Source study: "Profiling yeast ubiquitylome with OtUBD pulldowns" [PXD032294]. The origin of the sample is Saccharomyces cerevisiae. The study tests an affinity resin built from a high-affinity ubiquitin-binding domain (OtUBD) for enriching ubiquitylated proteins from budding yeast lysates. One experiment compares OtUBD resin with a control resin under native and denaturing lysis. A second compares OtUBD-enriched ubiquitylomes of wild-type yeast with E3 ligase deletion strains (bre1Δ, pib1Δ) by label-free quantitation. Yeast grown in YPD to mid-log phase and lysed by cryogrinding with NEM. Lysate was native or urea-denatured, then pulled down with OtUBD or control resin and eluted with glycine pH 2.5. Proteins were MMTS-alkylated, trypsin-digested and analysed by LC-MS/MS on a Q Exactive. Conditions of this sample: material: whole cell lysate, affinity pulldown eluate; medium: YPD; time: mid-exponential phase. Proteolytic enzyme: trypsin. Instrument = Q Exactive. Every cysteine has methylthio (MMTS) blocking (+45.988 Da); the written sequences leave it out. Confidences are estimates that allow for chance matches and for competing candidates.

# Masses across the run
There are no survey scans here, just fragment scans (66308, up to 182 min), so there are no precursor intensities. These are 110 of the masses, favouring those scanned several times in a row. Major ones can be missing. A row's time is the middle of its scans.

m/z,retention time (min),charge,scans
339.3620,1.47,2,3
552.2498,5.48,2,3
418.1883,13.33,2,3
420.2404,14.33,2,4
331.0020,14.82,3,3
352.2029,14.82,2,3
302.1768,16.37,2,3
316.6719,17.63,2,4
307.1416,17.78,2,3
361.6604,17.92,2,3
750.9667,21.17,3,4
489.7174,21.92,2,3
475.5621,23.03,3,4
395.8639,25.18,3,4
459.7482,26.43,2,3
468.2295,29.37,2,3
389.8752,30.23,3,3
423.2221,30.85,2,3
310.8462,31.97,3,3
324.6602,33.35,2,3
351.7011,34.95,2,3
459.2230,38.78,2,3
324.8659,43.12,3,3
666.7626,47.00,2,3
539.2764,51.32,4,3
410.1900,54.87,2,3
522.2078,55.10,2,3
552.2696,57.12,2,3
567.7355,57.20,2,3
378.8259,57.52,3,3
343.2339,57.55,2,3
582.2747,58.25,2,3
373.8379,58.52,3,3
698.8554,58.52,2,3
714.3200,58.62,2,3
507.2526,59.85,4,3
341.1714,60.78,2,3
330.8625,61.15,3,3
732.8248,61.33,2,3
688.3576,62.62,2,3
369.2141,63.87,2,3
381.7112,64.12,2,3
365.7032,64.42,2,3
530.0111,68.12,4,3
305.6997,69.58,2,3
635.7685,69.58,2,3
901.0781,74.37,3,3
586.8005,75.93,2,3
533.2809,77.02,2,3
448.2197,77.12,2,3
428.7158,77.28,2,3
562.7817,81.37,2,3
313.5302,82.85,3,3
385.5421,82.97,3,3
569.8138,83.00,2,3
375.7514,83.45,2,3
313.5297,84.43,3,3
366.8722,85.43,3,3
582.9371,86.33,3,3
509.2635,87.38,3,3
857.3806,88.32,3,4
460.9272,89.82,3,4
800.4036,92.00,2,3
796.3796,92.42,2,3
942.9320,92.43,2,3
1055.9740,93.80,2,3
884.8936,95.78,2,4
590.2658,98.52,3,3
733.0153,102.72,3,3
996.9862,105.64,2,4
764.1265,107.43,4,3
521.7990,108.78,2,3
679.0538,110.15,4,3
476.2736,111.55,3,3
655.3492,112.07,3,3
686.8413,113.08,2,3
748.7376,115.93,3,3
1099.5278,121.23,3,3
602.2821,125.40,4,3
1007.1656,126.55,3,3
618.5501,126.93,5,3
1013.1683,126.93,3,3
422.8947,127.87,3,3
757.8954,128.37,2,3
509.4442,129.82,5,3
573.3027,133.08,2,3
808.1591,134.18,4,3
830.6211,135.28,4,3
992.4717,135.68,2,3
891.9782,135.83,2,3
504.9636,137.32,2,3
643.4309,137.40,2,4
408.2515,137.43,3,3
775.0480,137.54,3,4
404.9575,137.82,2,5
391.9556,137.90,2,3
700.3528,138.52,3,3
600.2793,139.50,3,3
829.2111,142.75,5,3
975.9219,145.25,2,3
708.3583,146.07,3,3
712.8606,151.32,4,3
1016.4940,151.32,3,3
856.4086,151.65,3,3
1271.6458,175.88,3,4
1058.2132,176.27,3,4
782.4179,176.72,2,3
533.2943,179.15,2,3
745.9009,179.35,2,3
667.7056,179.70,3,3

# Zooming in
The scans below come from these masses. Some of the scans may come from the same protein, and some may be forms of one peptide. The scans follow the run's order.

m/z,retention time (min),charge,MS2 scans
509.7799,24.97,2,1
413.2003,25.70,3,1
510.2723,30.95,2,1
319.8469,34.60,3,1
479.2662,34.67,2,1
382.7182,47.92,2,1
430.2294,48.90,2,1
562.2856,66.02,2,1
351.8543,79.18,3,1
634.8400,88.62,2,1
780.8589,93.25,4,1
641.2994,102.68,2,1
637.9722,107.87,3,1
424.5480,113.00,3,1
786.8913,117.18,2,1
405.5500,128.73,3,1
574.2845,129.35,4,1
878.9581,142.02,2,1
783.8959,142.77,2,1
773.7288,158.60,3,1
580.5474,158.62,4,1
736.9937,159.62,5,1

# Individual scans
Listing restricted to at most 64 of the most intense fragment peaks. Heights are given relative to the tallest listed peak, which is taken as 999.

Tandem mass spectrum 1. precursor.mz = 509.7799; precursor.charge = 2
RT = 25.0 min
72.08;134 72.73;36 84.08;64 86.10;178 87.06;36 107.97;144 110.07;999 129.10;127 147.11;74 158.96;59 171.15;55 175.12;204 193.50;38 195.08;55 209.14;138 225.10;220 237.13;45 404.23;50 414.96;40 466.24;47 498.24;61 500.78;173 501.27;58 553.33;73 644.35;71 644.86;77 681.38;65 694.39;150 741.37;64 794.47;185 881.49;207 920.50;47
Peak annotations:
  175.12 y1 +R
  553.33 y4 +HQI
  681.38 y5 +Q
  794.47 y6 +L
  881.49 y7 +S
  225.10 b2 +HS
  466.24 b4 +LQ
  500.78 precursor-H2O²⁺
  501.27 precursor-NH3²⁺
  86.10 Imm-L/I
  110.07 Imm-H
Proposed peptides:
* HSLQHQIR (confidence 0.99)
From: Nuclear protein STH1/NPS1 (STH1, P32597)

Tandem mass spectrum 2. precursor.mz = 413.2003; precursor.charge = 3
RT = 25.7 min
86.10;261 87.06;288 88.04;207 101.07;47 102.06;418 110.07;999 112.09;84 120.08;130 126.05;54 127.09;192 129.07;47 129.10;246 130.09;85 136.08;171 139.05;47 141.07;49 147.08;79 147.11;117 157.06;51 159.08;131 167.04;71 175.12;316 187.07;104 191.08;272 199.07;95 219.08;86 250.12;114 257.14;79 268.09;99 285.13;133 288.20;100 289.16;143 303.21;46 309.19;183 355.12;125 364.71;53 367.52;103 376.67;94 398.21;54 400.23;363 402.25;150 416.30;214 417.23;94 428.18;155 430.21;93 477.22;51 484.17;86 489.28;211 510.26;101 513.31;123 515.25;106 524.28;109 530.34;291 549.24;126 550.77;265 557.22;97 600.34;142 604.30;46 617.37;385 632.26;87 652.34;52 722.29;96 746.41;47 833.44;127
Peak annotations:
  147.11 y1 +K
  303.21 y2 +R
  416.30 y3 +L
  530.34 y4 +N
  617.37 y5 +S
  309.19 y5²⁺
  746.41 y6 +E
  833.44 y7 +S
  417.23 y7²⁺
  510.26 y9²⁺ +GE
  219.08 b2 +M(+15.99)A
  129.10 y1-H2O
  130.09 y1-NH3
  513.31 y4-NH3
  600.34 y5-NH3
  364.71 y6-H2O²⁺
  428.18 b5-CH4SO
  557.22 b6-CH4SO
  191.08 a2
  86.10 Imm-L/I
  87.06 Imm-N
  102.06 Imm-E
  112.09 Imm-R-NH3
Proposed peptides:
* M(+15.99)AGESESNLRK (confidence 0.99)
From: Cell division control protein 48 (CDC48, P25694)

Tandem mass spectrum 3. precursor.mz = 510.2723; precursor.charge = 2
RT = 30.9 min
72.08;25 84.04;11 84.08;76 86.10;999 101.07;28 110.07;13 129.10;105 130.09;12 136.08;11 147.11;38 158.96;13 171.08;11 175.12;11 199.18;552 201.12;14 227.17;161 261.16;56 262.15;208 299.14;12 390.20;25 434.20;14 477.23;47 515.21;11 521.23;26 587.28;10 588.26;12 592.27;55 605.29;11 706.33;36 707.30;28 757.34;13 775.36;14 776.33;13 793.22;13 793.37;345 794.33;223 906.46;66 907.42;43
Peak annotations:
  147.11 y1 +K
  261.16 y2 +N
  390.20 y3 +E
  477.23 y4 +S
  605.29 y5 +Q
  706.33 y6 +T
  793.37 y7 +S
  906.46 y8 +L
  227.17 b2 +IL
  129.10 y1-H2O
  130.09 y1-NH3
  587.28 y5-H2O
  588.26 y5-NH3
  775.36 y7-H2O
  776.33 y7-NH3
  199.18 a2
  201.12 internal-LS
  84.04 Imm-E-H2O
  84.08 Imm-K-NH3
  86.10 Imm-L/I
  101.07 Imm-Q
Proposed peptides:
* ILSTQSENK (confidence 0.99)
From: Intermembrane lipid transfer protein VPS13 (VPS13, Q07878)

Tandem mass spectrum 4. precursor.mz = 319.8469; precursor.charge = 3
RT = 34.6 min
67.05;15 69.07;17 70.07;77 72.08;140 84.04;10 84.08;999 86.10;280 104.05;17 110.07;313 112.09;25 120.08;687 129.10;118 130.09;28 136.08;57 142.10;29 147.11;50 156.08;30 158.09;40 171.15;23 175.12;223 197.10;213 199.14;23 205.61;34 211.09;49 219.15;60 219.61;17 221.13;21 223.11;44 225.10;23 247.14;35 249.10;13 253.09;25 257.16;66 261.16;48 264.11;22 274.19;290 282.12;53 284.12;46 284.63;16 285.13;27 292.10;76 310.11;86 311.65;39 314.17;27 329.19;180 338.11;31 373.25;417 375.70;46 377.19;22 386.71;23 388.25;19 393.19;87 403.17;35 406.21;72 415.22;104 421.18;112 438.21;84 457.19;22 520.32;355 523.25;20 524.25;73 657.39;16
Peak annotations:
  175.12 y1 +R
  274.19 y2 +V
  373.25 y3 +V
  520.32 y4 +F
  657.39 y5 +H
  329.19 y5²⁺
  386.71 y6²⁺ +D
  415.22 y7²⁺ +G
  438.21 b4
  219.61 b4²⁺
  158.09 y1-NH3
  257.16 y2-NH3
  406.21 y7-H2O²⁺
  284.12 b3-NH3
  421.18 b4-NH3
  211.09 b4-NH3²⁺
  284.63 b5-NH3²⁺
  314.17 precursor-NH3³⁺
  171.15 internal-VV-CO
  199.14 internal-VV
  219.15 internal-FV-CO
  225.10 internal-DH-CO
  247.14 internal-FV
  253.09 internal-DH
  285.13 internal-HF
  310.11 internal-GDH
  457.19 internal-GDHF
  72.08 Imm-V
  84.08 Imm-K-NH3
  110.07 Imm-H
  112.09 Imm-R-NH3
  120.08 Imm-F
Proposed peptides:
* KGDHFVVR (confidence 0.99)
From: Cell division control protein 48 (CDC48, P25694)

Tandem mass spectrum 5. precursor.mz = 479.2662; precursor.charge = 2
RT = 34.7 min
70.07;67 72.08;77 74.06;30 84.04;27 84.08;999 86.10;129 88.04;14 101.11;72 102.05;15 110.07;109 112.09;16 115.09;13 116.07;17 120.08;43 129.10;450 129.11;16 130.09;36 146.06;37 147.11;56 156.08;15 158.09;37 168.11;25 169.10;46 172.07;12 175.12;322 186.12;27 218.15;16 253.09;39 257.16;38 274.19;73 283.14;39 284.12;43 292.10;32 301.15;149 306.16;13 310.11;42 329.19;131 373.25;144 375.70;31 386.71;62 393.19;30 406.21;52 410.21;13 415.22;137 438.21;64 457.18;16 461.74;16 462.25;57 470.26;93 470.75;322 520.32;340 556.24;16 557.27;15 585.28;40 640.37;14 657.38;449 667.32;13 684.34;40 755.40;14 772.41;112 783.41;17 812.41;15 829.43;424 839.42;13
Same neutral mass as scan 4, at another charge and at about the same time. Recurring here: scan 4's y1, y2, y3, y4, y5, y5²⁺, y6²⁺ and y7²⁺.
Peak annotations:
  175.12 y1 +R
  274.19 y2 +V
  373.25 y3 +V
  520.32 y4 +F
  657.38 y5 +H
  329.19 y5²⁺
  772.41 y6 +D
  386.71 y6²⁺
  829.43 y7 +G
  415.22 y7²⁺
  186.12 b2 +KG
  301.15 b3 +D
  438.21 b4 +H
  585.28 b5 +F
  684.34 b6 +V
  783.41 b7 +V
  158.09 y1-NH3
  257.16 y2-NH3
  812.41 y7-NH3
  406.21 y7-H2O²⁺
  168.11 b2-H2O
  169.10 b2-NH3
  283.14 b3-H2O
  284.12 b3-NH3
  667.32 b6-NH3
  101.11 a1
  410.21 a4
  470.26 precursor-H2O²⁺
  470.75 precursor-NH3²⁺
  253.09 internal-DH
  310.11 internal-GDH
  457.18 internal-GDHF
  72.08 Imm-V
  84.08 Imm-K-NH3
  88.04 Imm-D
  110.07 Imm-H
  112.09 Imm-R-NH3
  120.08 Imm-F
  129.11 Imm-R
Proposed peptides:
* KGDHFVVR (confidence 0.99)
From: Cell division control protein 48 (CDC48, P25694)

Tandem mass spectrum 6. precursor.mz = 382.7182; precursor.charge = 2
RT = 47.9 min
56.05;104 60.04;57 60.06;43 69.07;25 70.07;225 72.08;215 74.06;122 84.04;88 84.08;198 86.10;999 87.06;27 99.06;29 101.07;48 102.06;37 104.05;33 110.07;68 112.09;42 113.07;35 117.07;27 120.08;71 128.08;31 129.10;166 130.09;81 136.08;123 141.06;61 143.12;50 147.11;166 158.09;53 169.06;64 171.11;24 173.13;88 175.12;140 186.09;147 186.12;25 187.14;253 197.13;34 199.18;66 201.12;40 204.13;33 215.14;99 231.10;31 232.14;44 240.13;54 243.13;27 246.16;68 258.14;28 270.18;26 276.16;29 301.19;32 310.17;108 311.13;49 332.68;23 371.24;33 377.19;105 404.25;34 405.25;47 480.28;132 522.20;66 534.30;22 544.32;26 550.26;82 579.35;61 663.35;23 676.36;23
Peak annotations:
  147.11 y1 +K
  310.17 y2 +Y
  480.28 y4 +GL
  579.35 y5 +V
  186.09 b2 +AN
  129.10 y1-H2O
  130.09 y1-NH3
  676.36 y6-NH3
  169.06 b2-NH3
  158.09 a2
  143.12 internal-GL-CO
  171.11 internal-GL
  270.18 internal-VGL
  72.08 Imm-V
  84.08 Imm-K-NH3
  86.10 Imm-L/I
  87.06 Imm-N
  136.08 Imm-Y
Proposed peptides:
* ANVGLYK (confidence 0.85)
* NAVAVYK (confidence 0.10)
From: Intermembrane lipid transfer protein VPS13 (VPS13, Q07878)

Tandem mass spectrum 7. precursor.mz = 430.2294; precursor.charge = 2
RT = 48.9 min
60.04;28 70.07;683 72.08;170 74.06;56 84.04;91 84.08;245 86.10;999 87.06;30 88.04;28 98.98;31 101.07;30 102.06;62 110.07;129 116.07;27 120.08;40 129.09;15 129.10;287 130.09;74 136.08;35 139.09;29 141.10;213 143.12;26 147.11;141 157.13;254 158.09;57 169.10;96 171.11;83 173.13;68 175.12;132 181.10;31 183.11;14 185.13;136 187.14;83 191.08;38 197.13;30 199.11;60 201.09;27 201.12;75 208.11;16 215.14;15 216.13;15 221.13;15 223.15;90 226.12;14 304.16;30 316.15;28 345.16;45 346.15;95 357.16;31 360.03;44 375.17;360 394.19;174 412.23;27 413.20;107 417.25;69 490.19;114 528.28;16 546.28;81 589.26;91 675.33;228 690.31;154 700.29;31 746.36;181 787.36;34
Peak annotations:
  175.12 y1 +R
  304.16 y2 +E
  417.25 y3 +L
  546.28 y4 +E
  675.33 y5 +E
  746.36 y6 +A
  185.13 b2 +LA
  158.09 y1-NH3
  528.28 y4-H2O
  157.13 a2
  84.04 Imm-E-H2O
  86.10 Imm-L/I
  102.06 Imm-E
Proposed peptides:
* LAEELER (confidence 0.99)
From: Nuclear protein STH1/NPS1 (STH1, P32597)

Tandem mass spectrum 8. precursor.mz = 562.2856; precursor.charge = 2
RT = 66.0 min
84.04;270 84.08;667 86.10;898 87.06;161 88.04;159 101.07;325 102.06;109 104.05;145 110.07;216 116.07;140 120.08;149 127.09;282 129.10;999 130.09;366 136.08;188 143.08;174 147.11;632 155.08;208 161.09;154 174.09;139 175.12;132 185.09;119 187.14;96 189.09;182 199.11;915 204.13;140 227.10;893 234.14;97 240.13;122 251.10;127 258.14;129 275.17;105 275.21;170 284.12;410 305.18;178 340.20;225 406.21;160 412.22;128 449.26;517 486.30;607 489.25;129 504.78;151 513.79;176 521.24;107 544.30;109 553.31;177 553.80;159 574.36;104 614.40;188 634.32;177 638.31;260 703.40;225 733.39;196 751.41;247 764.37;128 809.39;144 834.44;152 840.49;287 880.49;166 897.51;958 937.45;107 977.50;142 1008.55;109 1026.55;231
Peak annotations:
  147.11 y1 +K
  275.17 y2 +Q
  406.21 y3 +M
  521.24 y4 +D
  634.32 y5 +L
  733.39 y6 +V
  834.44 y7 +T
  189.09 b2 +ST
  129.10 y1-H2O
  130.09 y1-NH3
  258.14 y2-NH3
  161.09 a2
  84.04 Imm-Q-NH3
  84.08 Imm-K-NH3
  86.10 Imm-L/I
  88.04 Imm-D
  101.07 Imm-Q
  104.05 Imm-M
Proposed peptides:
* STTTVLDMQK (confidence 0.99)
From: Intermembrane lipid transfer protein VPS13 (VPS13, Q07878)

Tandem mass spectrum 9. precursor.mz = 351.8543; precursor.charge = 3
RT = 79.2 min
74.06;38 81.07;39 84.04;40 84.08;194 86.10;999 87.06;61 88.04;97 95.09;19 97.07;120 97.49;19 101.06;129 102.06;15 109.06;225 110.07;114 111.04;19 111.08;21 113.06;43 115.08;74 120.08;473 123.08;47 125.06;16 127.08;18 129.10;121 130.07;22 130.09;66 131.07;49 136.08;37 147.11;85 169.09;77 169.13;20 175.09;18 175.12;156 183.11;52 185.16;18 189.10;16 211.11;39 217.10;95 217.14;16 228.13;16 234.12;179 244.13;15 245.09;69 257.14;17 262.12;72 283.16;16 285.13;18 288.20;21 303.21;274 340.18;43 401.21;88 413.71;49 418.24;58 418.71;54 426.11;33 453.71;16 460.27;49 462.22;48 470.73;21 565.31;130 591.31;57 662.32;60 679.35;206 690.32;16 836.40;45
Peak annotations:
  175.12 y1 +R
  303.21 y2 +K
  418.24 y3 +D
  565.31 y4 +F
  283.16 y4²⁺
  679.35 y5 +N
  340.18 y5²⁺
  413.71 y6²⁺ +F
  470.73 y7²⁺ +N
  228.13 b2 +LN
  401.21 y3-NH3
  662.32 y5-NH3
  462.22 y7-NH3²⁺
  211.11 b2-NH3
  234.12 internal-NF-CO
  244.13 internal-DK
  262.12 internal-NF
  84.08 Imm-K-NH3
  86.10 Imm-L/I
  87.06 Imm-N
  88.04 Imm-D
  120.08 Imm-F
Proposed peptides:
* LNFNFDKR (confidence 0.99)
From: Intermembrane lipid transfer protein VPS13 (VPS13, Q07878)

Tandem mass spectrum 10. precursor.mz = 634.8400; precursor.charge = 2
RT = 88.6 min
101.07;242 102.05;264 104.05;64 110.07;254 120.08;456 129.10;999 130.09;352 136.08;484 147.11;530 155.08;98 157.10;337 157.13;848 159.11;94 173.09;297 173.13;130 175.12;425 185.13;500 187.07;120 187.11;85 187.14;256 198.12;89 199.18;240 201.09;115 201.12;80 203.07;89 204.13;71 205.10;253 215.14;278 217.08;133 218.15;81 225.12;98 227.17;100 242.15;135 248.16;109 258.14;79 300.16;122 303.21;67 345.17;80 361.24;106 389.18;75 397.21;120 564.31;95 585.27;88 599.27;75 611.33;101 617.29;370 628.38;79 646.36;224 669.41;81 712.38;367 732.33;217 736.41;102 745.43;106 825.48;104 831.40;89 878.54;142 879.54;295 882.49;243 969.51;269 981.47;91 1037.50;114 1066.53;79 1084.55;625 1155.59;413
Peak annotations:
  147.11 y1 +K
  397.21 y3 +SY
  611.33 y5 +TL
  712.38 y6 +T
  825.48 y7 +L
  882.49 y8 +G
  969.51 y9 +S
  1084.55 y10 +D
  1155.59 y11 +A
  185.13 b2 +IA
  300.16 b3 +D
  129.10 y1-H2O
  130.09 y1-NH3
  1066.53 y10-H2O
  157.13 a2
  258.14 internal-SGL
  136.08 Imm-Y
Proposed peptides:
* IADSGLTTLSYK (confidence 0.99)
From: Non-selective voltage-gated ion channel 2 (POR2, P40478)

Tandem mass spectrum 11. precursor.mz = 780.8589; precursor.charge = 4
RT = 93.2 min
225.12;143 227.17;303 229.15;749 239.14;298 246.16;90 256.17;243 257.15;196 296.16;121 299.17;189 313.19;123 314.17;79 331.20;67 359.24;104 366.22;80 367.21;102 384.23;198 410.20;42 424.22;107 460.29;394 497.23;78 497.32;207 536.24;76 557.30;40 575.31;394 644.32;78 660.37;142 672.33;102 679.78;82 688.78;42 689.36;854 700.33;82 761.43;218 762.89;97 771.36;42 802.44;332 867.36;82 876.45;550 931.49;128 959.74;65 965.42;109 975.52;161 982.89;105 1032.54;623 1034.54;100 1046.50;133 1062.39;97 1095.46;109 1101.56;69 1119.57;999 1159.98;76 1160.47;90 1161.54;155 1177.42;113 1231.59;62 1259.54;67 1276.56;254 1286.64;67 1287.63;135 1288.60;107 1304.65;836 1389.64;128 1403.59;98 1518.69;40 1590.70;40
Peak annotations:
  246.16 y2 +AR
  359.24 y3 +L
  460.29 y4 +T
  575.31 y5 +D
  689.36 y6 +N
  802.44 y7 +L
  931.49 y8 +E
  1046.50 y9 +D
  1161.54 y10 +D
  1276.56 y11 +D
  1389.64 y12 +L
  1518.69 y13 +E
  965.42 y25³⁺
  227.17 b2 +LI
  1403.59 b12
  1095.46 b19²⁺
  1159.98 b20²⁺ +E
  557.30 y5-H2O
  672.33 y6-NH3
  1259.54 y11-NH3
  296.16 internal-AEL-H2O
  314.17 internal-AEL
Proposed peptides:
* LIESETNRDDDDKAELDDDELNDTLAR (confidence 0.99)
From: Nuclear protein STH1/NPS1 (STH1, P32597)

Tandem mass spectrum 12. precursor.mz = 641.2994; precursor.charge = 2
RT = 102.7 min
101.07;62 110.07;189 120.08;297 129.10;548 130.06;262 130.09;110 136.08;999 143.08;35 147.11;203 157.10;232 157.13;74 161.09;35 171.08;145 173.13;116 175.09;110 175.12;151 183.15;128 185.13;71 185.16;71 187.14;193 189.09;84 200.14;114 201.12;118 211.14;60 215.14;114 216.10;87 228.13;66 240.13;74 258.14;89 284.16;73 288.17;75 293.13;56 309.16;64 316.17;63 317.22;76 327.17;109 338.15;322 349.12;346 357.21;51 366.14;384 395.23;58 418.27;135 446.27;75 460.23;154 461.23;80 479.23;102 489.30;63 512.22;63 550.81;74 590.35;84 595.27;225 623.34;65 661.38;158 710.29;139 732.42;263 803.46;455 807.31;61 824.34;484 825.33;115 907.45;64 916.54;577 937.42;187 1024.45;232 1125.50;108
Peak annotations:
  175.12 y1 +R
  446.27 y4 +GLT
  595.27 y5 +C
  710.29 y6 +D
  824.34 y7 +N
  937.42 y8 +L
  1024.45 y9 +S
  1125.50 y10 +T
  157.10 b2 +GV
  258.14 b3 +T
  807.31 y7-NH3
  240.13 b3-H2O
  327.17 b4-H2O
  129.10 a2
Proposed peptides:
* GVTSLNDCGLTR (confidence 0.99)
From: Intermembrane lipid transfer protein VPS13 (VPS13, Q07878)

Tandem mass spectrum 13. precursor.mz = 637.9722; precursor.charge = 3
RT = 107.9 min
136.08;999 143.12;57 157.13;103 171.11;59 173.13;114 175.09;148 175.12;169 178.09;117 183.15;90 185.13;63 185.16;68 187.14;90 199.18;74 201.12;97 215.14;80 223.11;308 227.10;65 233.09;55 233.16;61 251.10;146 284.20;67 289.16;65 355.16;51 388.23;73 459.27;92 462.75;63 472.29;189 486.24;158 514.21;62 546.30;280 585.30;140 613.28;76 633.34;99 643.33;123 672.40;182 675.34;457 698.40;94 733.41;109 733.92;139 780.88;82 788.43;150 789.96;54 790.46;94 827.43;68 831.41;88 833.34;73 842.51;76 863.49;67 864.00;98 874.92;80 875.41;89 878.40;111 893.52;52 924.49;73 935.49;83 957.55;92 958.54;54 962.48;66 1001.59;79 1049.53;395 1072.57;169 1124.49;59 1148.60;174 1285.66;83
Peak annotations:
  175.12 y1 +R
  289.16 y2 +N
  388.23 y3 +V
  459.27 y4 +A
  546.30 y5 +S
  675.34 y6 +E
  788.43 y7 +I
  935.49 y8 +F
  1049.53 y9 +N
  1148.60 y10 +V
  1285.66 y11 +H
  643.33 y11²⁺
  780.88 y14²⁺ +GSM
  831.41 y15²⁺ +T
  874.92 y16²⁺ +S
  251.10 b2 +YS
  1124.49 b10
  233.09 b2-H2O
  223.11 a2
  143.12 internal-AV-CO
  171.11 internal-AV
  136.08 Imm-Y
Proposed peptides:
* YSTGSMHVNFIESAVNR (confidence 0.99)
From: Intermembrane lipid transfer protein VPS13 (VPS13, Q07878)

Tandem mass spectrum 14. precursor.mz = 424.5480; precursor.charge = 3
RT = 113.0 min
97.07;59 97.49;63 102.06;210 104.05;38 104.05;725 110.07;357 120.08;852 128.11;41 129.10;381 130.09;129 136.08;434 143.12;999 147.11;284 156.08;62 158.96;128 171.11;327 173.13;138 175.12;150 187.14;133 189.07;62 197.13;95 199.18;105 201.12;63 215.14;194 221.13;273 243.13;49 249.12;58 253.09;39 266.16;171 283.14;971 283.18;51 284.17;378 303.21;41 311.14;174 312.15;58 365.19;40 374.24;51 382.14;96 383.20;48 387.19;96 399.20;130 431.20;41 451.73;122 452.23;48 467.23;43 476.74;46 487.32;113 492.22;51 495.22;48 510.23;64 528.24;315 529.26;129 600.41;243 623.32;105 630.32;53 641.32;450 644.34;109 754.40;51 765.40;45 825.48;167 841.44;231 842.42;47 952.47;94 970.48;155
Peak annotations:
  147.11 y1 +K
  284.17 y2 +H
  399.20 y3 +D
  528.24 y4 +E
  641.32 y5 +L
  754.40 y6 +L
  841.44 y7 +S
  970.48 y8 +E
  189.07 b2 +MG
  431.20 b4 +IE
  129.10 y1-H2O
  130.09 y1-NH3
  266.16 y2-H2O
  510.23 y4-H2O
  623.32 y5-H2O
  952.47 y8-H2O
  476.74 y8-H2O²⁺
  382.14 internal-EDH
  387.19 internal-GIES
  495.22 internal-LEDH
  102.06 Imm-E
  104.05 Imm-M
  110.07 Imm-H
Proposed peptides:
* MGIESLLEDHK (confidence 0.99)
From: Intermembrane lipid transfer protein VPS13 (VPS13, Q07878)

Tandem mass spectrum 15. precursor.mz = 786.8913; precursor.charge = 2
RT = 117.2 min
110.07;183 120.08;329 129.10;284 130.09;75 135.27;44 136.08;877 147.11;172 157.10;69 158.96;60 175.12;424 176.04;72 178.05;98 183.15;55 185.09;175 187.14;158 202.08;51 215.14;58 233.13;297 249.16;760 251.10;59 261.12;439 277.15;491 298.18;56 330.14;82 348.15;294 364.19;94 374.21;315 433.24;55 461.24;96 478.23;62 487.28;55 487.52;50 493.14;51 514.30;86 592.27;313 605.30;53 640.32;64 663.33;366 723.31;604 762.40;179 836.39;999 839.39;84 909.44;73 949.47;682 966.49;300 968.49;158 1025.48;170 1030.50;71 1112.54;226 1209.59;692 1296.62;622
Peak annotations:
  175.12 y1 +R
  478.23 y4 +STD
  592.27 y5 +N
  723.31 y6 +M
  836.39 y7 +I
  949.47 y8 +I
  1112.54 y9 +Y
  1209.59 y10 +P
  605.30 y10²⁺
  1296.62 y11 +S
  277.15 b2 +IY
  364.19 b3 +S
  461.24 b4 +P
  249.16 a2
  433.24 a4
  157.10 internal-SP-CO
  185.09 internal-SP
  202.08 internal-NS
  233.13 internal-PY-CO
  251.10 internal-YS
  261.12 internal-PY
  330.14 internal-YSP-H2O
  348.15 internal-YSP
  374.21 internal-PYI
  136.08 Imm-Y
Proposed peptides:
* IYSPYIIMNSTDR (confidence 0.99)
From: Intermembrane lipid transfer protein VPS13 (VPS13, Q07878)

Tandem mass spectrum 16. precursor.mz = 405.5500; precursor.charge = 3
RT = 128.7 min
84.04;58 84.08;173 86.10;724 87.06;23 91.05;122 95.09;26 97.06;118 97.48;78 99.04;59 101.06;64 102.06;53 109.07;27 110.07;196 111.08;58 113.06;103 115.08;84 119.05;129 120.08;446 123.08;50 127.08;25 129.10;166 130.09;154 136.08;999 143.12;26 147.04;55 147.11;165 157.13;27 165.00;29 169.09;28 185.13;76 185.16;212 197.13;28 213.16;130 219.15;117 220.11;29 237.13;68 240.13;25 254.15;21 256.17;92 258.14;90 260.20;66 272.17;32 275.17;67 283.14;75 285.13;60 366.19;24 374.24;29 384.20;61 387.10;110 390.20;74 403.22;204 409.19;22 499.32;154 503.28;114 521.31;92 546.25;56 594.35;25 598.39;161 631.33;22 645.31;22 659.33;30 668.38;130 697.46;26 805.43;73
Peak annotations:
  147.11 y1 +K
  260.20 y2 +I
  374.24 y3 +N
  521.31 y4 +F
  668.38 y5 +F
  805.43 y6 +H
  403.22 y6²⁺
  129.10 y1-H2O
  130.09 y1-NH3
  283.14 a2
  237.13 internal-VH
  285.13 internal-HF
  384.20 internal-FVH
  409.19 internal-FFN
  546.25 internal-HFFN
  84.08 Imm-K-NH3
  86.10 Imm-L/I
  87.06 Imm-N
  110.07 Imm-H
  120.08 Imm-F
  136.08 Imm-Y
Proposed peptides:
* YFVHFFNIK (confidence 0.99)
From: Protein SGT1 (SGT1, Q08446)

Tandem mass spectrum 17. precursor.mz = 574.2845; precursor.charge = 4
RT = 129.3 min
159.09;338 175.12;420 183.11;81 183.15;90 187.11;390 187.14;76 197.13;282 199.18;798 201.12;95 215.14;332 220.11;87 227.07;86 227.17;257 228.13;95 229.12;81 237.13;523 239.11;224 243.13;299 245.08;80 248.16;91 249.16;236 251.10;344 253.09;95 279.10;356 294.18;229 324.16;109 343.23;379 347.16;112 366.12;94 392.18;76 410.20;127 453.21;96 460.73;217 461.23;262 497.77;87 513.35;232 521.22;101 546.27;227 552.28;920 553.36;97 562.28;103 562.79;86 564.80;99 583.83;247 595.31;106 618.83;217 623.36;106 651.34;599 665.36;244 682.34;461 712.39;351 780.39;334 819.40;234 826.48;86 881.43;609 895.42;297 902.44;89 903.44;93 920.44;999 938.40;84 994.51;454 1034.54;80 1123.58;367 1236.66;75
Peak annotations:
  294.18 y2 +FK
  665.36 y5 +NKE
  881.43 y7 +TD
  994.51 y8 +L
  497.77 y8²⁺
  1123.58 y9 +E
  562.28 y9²⁺
  1236.66 y10 +I
  618.83 y10²⁺
  237.13 b2 +VH
  324.16 b3 +S
  552.28 b5 +LD
  651.34 b6 +V
  780.39 b7 +E
  895.42 b8 +D
  920.44 y15-H2O²⁺
  392.18 internal-DYI
  453.21 internal-HSLD
  521.22 internal-EDYI
Proposed peptides:
* VHSLDVEDYIELTDNKEFK (confidence 0.99)
From: Intermembrane lipid transfer protein VPS13 (VPS13, Q07878)

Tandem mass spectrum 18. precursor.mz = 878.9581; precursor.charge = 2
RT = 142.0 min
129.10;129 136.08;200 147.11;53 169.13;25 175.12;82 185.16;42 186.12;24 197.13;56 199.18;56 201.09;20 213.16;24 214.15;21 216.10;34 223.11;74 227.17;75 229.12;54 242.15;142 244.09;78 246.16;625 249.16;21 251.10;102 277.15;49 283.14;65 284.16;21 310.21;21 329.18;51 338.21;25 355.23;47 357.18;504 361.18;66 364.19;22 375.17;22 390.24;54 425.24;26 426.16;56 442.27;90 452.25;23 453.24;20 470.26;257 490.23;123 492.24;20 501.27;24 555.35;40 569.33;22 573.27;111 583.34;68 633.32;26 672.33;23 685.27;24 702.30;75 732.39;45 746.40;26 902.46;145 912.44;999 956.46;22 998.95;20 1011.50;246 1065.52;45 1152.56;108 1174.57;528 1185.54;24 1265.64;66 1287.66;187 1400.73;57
Peak annotations:
  175.12 y1 +R
  246.16 y2 +A
  361.18 y3 +N(+0.98)
  490.23 y4 +E
  702.30 y6 +PD
  912.44 y8 +PL
  1011.50 y9 +V
  1174.57 y10 +Y
  1287.66 y11 +I
  1400.73 y12 +L
  229.12 b2 +LD
  357.18 b3 +Q
  470.26 b4 +L
  583.34 b5 +I
  746.40 b6 +Y
  685.27 y6-NH3
  452.25 b4-H2O
  453.24 b4-NH3
  329.18 a3
  442.27 a4
  555.35 a5
  169.13 internal-VP-CO
  197.13 internal-VP
  199.18 internal-LI-CO
  214.15 internal-QL-CO
  216.10 internal-DQ-CO
  227.17 internal-LI
  242.15 internal-QL
  244.09 internal-DQ
  249.16 internal-IY-CO
  277.15 internal-IY
  310.21 internal-VPL
  355.23 internal-QLI
  390.24 internal-LIY
  136.08 Imm-Y
Proposed peptides:
* LDQLIYVPLPDEN(+0.98)AR (confidence 0.99)
From: Cell division control protein 48 (CDC48, P25694)

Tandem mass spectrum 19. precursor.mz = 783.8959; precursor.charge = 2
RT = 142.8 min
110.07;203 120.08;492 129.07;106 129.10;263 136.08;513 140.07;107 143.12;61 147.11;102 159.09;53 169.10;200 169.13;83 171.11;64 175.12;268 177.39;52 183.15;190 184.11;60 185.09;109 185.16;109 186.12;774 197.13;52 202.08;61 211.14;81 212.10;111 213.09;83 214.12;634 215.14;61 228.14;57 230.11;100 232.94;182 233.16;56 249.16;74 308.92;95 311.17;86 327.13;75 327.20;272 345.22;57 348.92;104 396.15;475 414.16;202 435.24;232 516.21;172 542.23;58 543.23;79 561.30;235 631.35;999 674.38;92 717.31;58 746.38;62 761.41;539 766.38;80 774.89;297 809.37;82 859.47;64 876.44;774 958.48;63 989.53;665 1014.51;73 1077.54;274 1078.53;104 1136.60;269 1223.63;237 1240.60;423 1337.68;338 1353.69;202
Peak annotations:
  175.12 y1 +R
  345.22 y3 +AV
  561.30 y5 +SE
  674.38 y6 +L
  761.41 y7 +S
  876.44 y8 +D
  989.53 y9 +L
  1136.60 y10 +F
  1223.63 y11 +S
  1337.68 y12 +N
  230.11 b2 +QT
  212.10 b2-H2O
  213.09 b2-NH3
  327.13 b3-NH3
  414.16 b4-NH3
  774.89 precursor-H2O²⁺
  120.08 Imm-F
Proposed peptides:
* QTNSFLDSLSEAVR (confidence 0.90)
From: Nuclear protein STH1/NPS1 (STH1, P32597)

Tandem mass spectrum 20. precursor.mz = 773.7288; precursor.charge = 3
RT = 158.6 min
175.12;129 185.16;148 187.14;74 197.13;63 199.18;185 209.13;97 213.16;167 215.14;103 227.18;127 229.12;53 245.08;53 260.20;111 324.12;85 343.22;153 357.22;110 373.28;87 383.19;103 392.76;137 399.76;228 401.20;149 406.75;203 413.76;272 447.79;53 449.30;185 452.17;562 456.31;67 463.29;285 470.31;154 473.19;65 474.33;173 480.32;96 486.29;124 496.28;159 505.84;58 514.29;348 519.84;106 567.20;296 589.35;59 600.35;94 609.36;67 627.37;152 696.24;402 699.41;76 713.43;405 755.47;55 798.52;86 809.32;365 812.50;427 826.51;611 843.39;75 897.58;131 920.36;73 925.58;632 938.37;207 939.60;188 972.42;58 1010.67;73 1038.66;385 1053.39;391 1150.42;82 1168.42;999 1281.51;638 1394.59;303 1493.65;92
Peak annotations:
  175.12 y1 +R
  324.12 y2 +C
  452.17 y4 +GA
  567.20 y5 +D
  696.24 y6 +E
  809.32 y7 +L
  938.37 y8 +E
  1053.39 y9 +D
  1168.42 y10 +D
  1281.51 y11 +I
  1394.59 y12 +L
  1493.65 y13 +V
  600.35 b5
  713.43 b6 +L
  357.22 b6²⁺
  826.51 b7 +I
  413.76 b7²⁺
  925.58 b8 +V
  463.29 b8²⁺
  1038.66 b9 +L
  519.84 b9²⁺
  920.36 y8-H2O
  1150.42 y10-H2O
  798.52 a7
  897.58 a8
  1010.67 a9
  185.16 internal-VL-CO
  199.18 internal-LI-CO
  213.16 internal-VL
  227.18 internal-LI
  229.12 internal-ID
  245.08 internal-DE
Proposed peptides:
* RKDTVLIVLIDDELEDGACR (confidence 0.99)
From: Cell division control protein 48 (CDC48, P25694)

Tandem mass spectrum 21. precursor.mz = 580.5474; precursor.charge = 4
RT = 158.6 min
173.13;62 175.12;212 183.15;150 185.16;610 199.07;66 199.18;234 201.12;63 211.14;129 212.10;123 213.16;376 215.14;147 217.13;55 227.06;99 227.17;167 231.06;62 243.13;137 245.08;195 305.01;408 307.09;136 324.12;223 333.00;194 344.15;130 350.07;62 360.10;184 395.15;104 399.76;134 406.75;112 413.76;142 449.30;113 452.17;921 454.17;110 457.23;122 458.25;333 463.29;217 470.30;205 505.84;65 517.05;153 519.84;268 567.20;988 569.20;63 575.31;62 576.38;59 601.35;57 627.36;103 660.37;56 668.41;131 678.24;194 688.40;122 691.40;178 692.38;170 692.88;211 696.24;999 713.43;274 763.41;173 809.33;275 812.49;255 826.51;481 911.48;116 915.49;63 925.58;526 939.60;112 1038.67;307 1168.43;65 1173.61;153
Same neutral mass as scan 20, at another charge and at about the same time. Shared peaks include that scan's b9²⁺, y1, y2, y4, y5, y6, y7 and y10.
Peak annotations:
  175.12 y1 +R
  324.12 y2 +C
  395.15 y3 +A
  452.17 y4 +G
  567.20 y5 +D
  696.24 y6 +E
  809.33 y7 +L
  1168.43 y10 +DDE
  713.43 b6
  826.51 b7 +I
  413.76 b7²⁺
  925.58 b8 +V
  463.29 b8²⁺
  1038.67 b9 +L
  519.84 b9²⁺
  576.38 b10²⁺ +I
  691.40 b12²⁺ +DD
  307.09 y2-NH3
  678.24 y6-H2O
  173.13 internal-TV-CO
  185.16 internal-VL-CO
  199.18 internal-LI-CO
  201.12 internal-TV
  213.16 internal-VL
  215.14 internal-EL-CO
  227.06 internal-DE-H2O
  227.17 internal-LI
  231.06 internal-DD
  243.13 internal-EL
  245.08 internal-DE
  344.15 internal-IDD
  360.10 internal-DDE
  457.23 internal-LIDD
Proposed peptides:
* RKDTVLIVLIDDELEDGACR (confidence 0.99)
From: Cell division control protein 48 (CDC48, P25694)

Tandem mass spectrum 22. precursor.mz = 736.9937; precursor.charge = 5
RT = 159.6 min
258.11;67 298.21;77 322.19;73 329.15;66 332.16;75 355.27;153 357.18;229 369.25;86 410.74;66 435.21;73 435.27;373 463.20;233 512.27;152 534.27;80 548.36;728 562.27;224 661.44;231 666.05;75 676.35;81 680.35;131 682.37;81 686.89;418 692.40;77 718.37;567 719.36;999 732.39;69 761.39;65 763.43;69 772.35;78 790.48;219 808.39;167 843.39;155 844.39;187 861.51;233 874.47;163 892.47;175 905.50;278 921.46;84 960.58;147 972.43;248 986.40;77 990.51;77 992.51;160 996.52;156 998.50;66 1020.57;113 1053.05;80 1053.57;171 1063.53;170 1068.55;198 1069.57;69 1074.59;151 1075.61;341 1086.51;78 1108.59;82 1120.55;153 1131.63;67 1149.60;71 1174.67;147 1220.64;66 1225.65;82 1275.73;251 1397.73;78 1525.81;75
Peak annotations:
  322.19 y2 +FR
  435.27 y3 +L
  548.36 y4 +I
  661.44 y5 +I
  790.48 y6 +E
  905.50 y7 +D
  1397.73 y11
  1525.81 y12 +K
  996.52 y16²⁺
  1053.05 y17²⁺ +L
  1108.59 y28³⁺
  357.18 b3 +NLE
  680.35 b12-NH3²⁺
  329.15 internal-QEA
  692.40 internal-PLRDPI
Proposed peptides:
* NLEAPLRDPIQEAQLSELHKDLTYDEIILFR isolated at M+1 (confidence 0.90)
From: Intermembrane lipid transfer protein VPS13 (VPS13, Q07878)

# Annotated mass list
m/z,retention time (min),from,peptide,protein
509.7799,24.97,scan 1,HSLQHQIR,STH1
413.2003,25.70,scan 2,M(+15.99)AGESESNLRK,CDC48
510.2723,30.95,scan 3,ILSTQSENK,VPS13
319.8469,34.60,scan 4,KGDHFVVR,CDC48
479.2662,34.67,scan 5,KGDHFVVR,CDC48
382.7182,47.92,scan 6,ANVGLYK,VPS13
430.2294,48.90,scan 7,LAEELER,STH1
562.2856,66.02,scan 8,STTTVLDMQK,VPS13
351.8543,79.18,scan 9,LNFNFDKR,VPS13
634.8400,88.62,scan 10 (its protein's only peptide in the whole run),IADSGLTTLSYK,POR2 (rests on one peptide)
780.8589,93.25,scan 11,LIESETNRDDDDKAELDDDELNDTLAR,STH1
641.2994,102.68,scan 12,GVTSLNDCGLTR,VPS13
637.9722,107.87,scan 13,YSTGSMHVNFIESAVNR,VPS13
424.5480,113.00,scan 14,MGIESLLEDHK,VPS13
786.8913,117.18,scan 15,IYSPYIIMNSTDR,VPS13
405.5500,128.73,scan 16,YFVHFFNIK,SGT1
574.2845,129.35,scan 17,VHSLDVEDYIELTDNKEFK,VPS13
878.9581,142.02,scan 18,LDQLIYVPLPDEN(+0.98)AR,CDC48
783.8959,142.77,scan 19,QTNSFLDSLSEAVR,STH1
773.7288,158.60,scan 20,RKDTVLIVLIDDELEDGACR,CDC48
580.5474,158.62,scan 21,RKDTVLIVLIDDELEDGACR,CDC48
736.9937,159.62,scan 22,NLEAPLRDPIQEAQLSELHKDLTYDEIILFR isolated at M+1,VPS13

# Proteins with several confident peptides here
- Scans 1, 7, 11 and 19: 4 peptides of Nuclear protein STH1/NPS1 (STH1, P32597). These scans cover residues 303-309, 407-420, 558-565 and 961-987 of its 1359 residues.
- Scans 2, 4, 5, 18, 20 and 21: 4 peptides of Cell division control protein 48 (CDC48, P25694). These scans cover residues 74-93, 158-165, 288-298 and 649-663 of its 835 residues.
- Scans 3, 6, 8, 9, 12, 13, 14, 15, 17 and 22: 10 peptides of Intermembrane lipid transfer protein VPS13 (VPS13, Q07878). These scans cover residues 125-133, 388-418, 676-686, 932-939, 949-967, 1162-1178, 1418-1429, 2208-2220, 2544-2550 and 3001-3010 of its 3144 residues.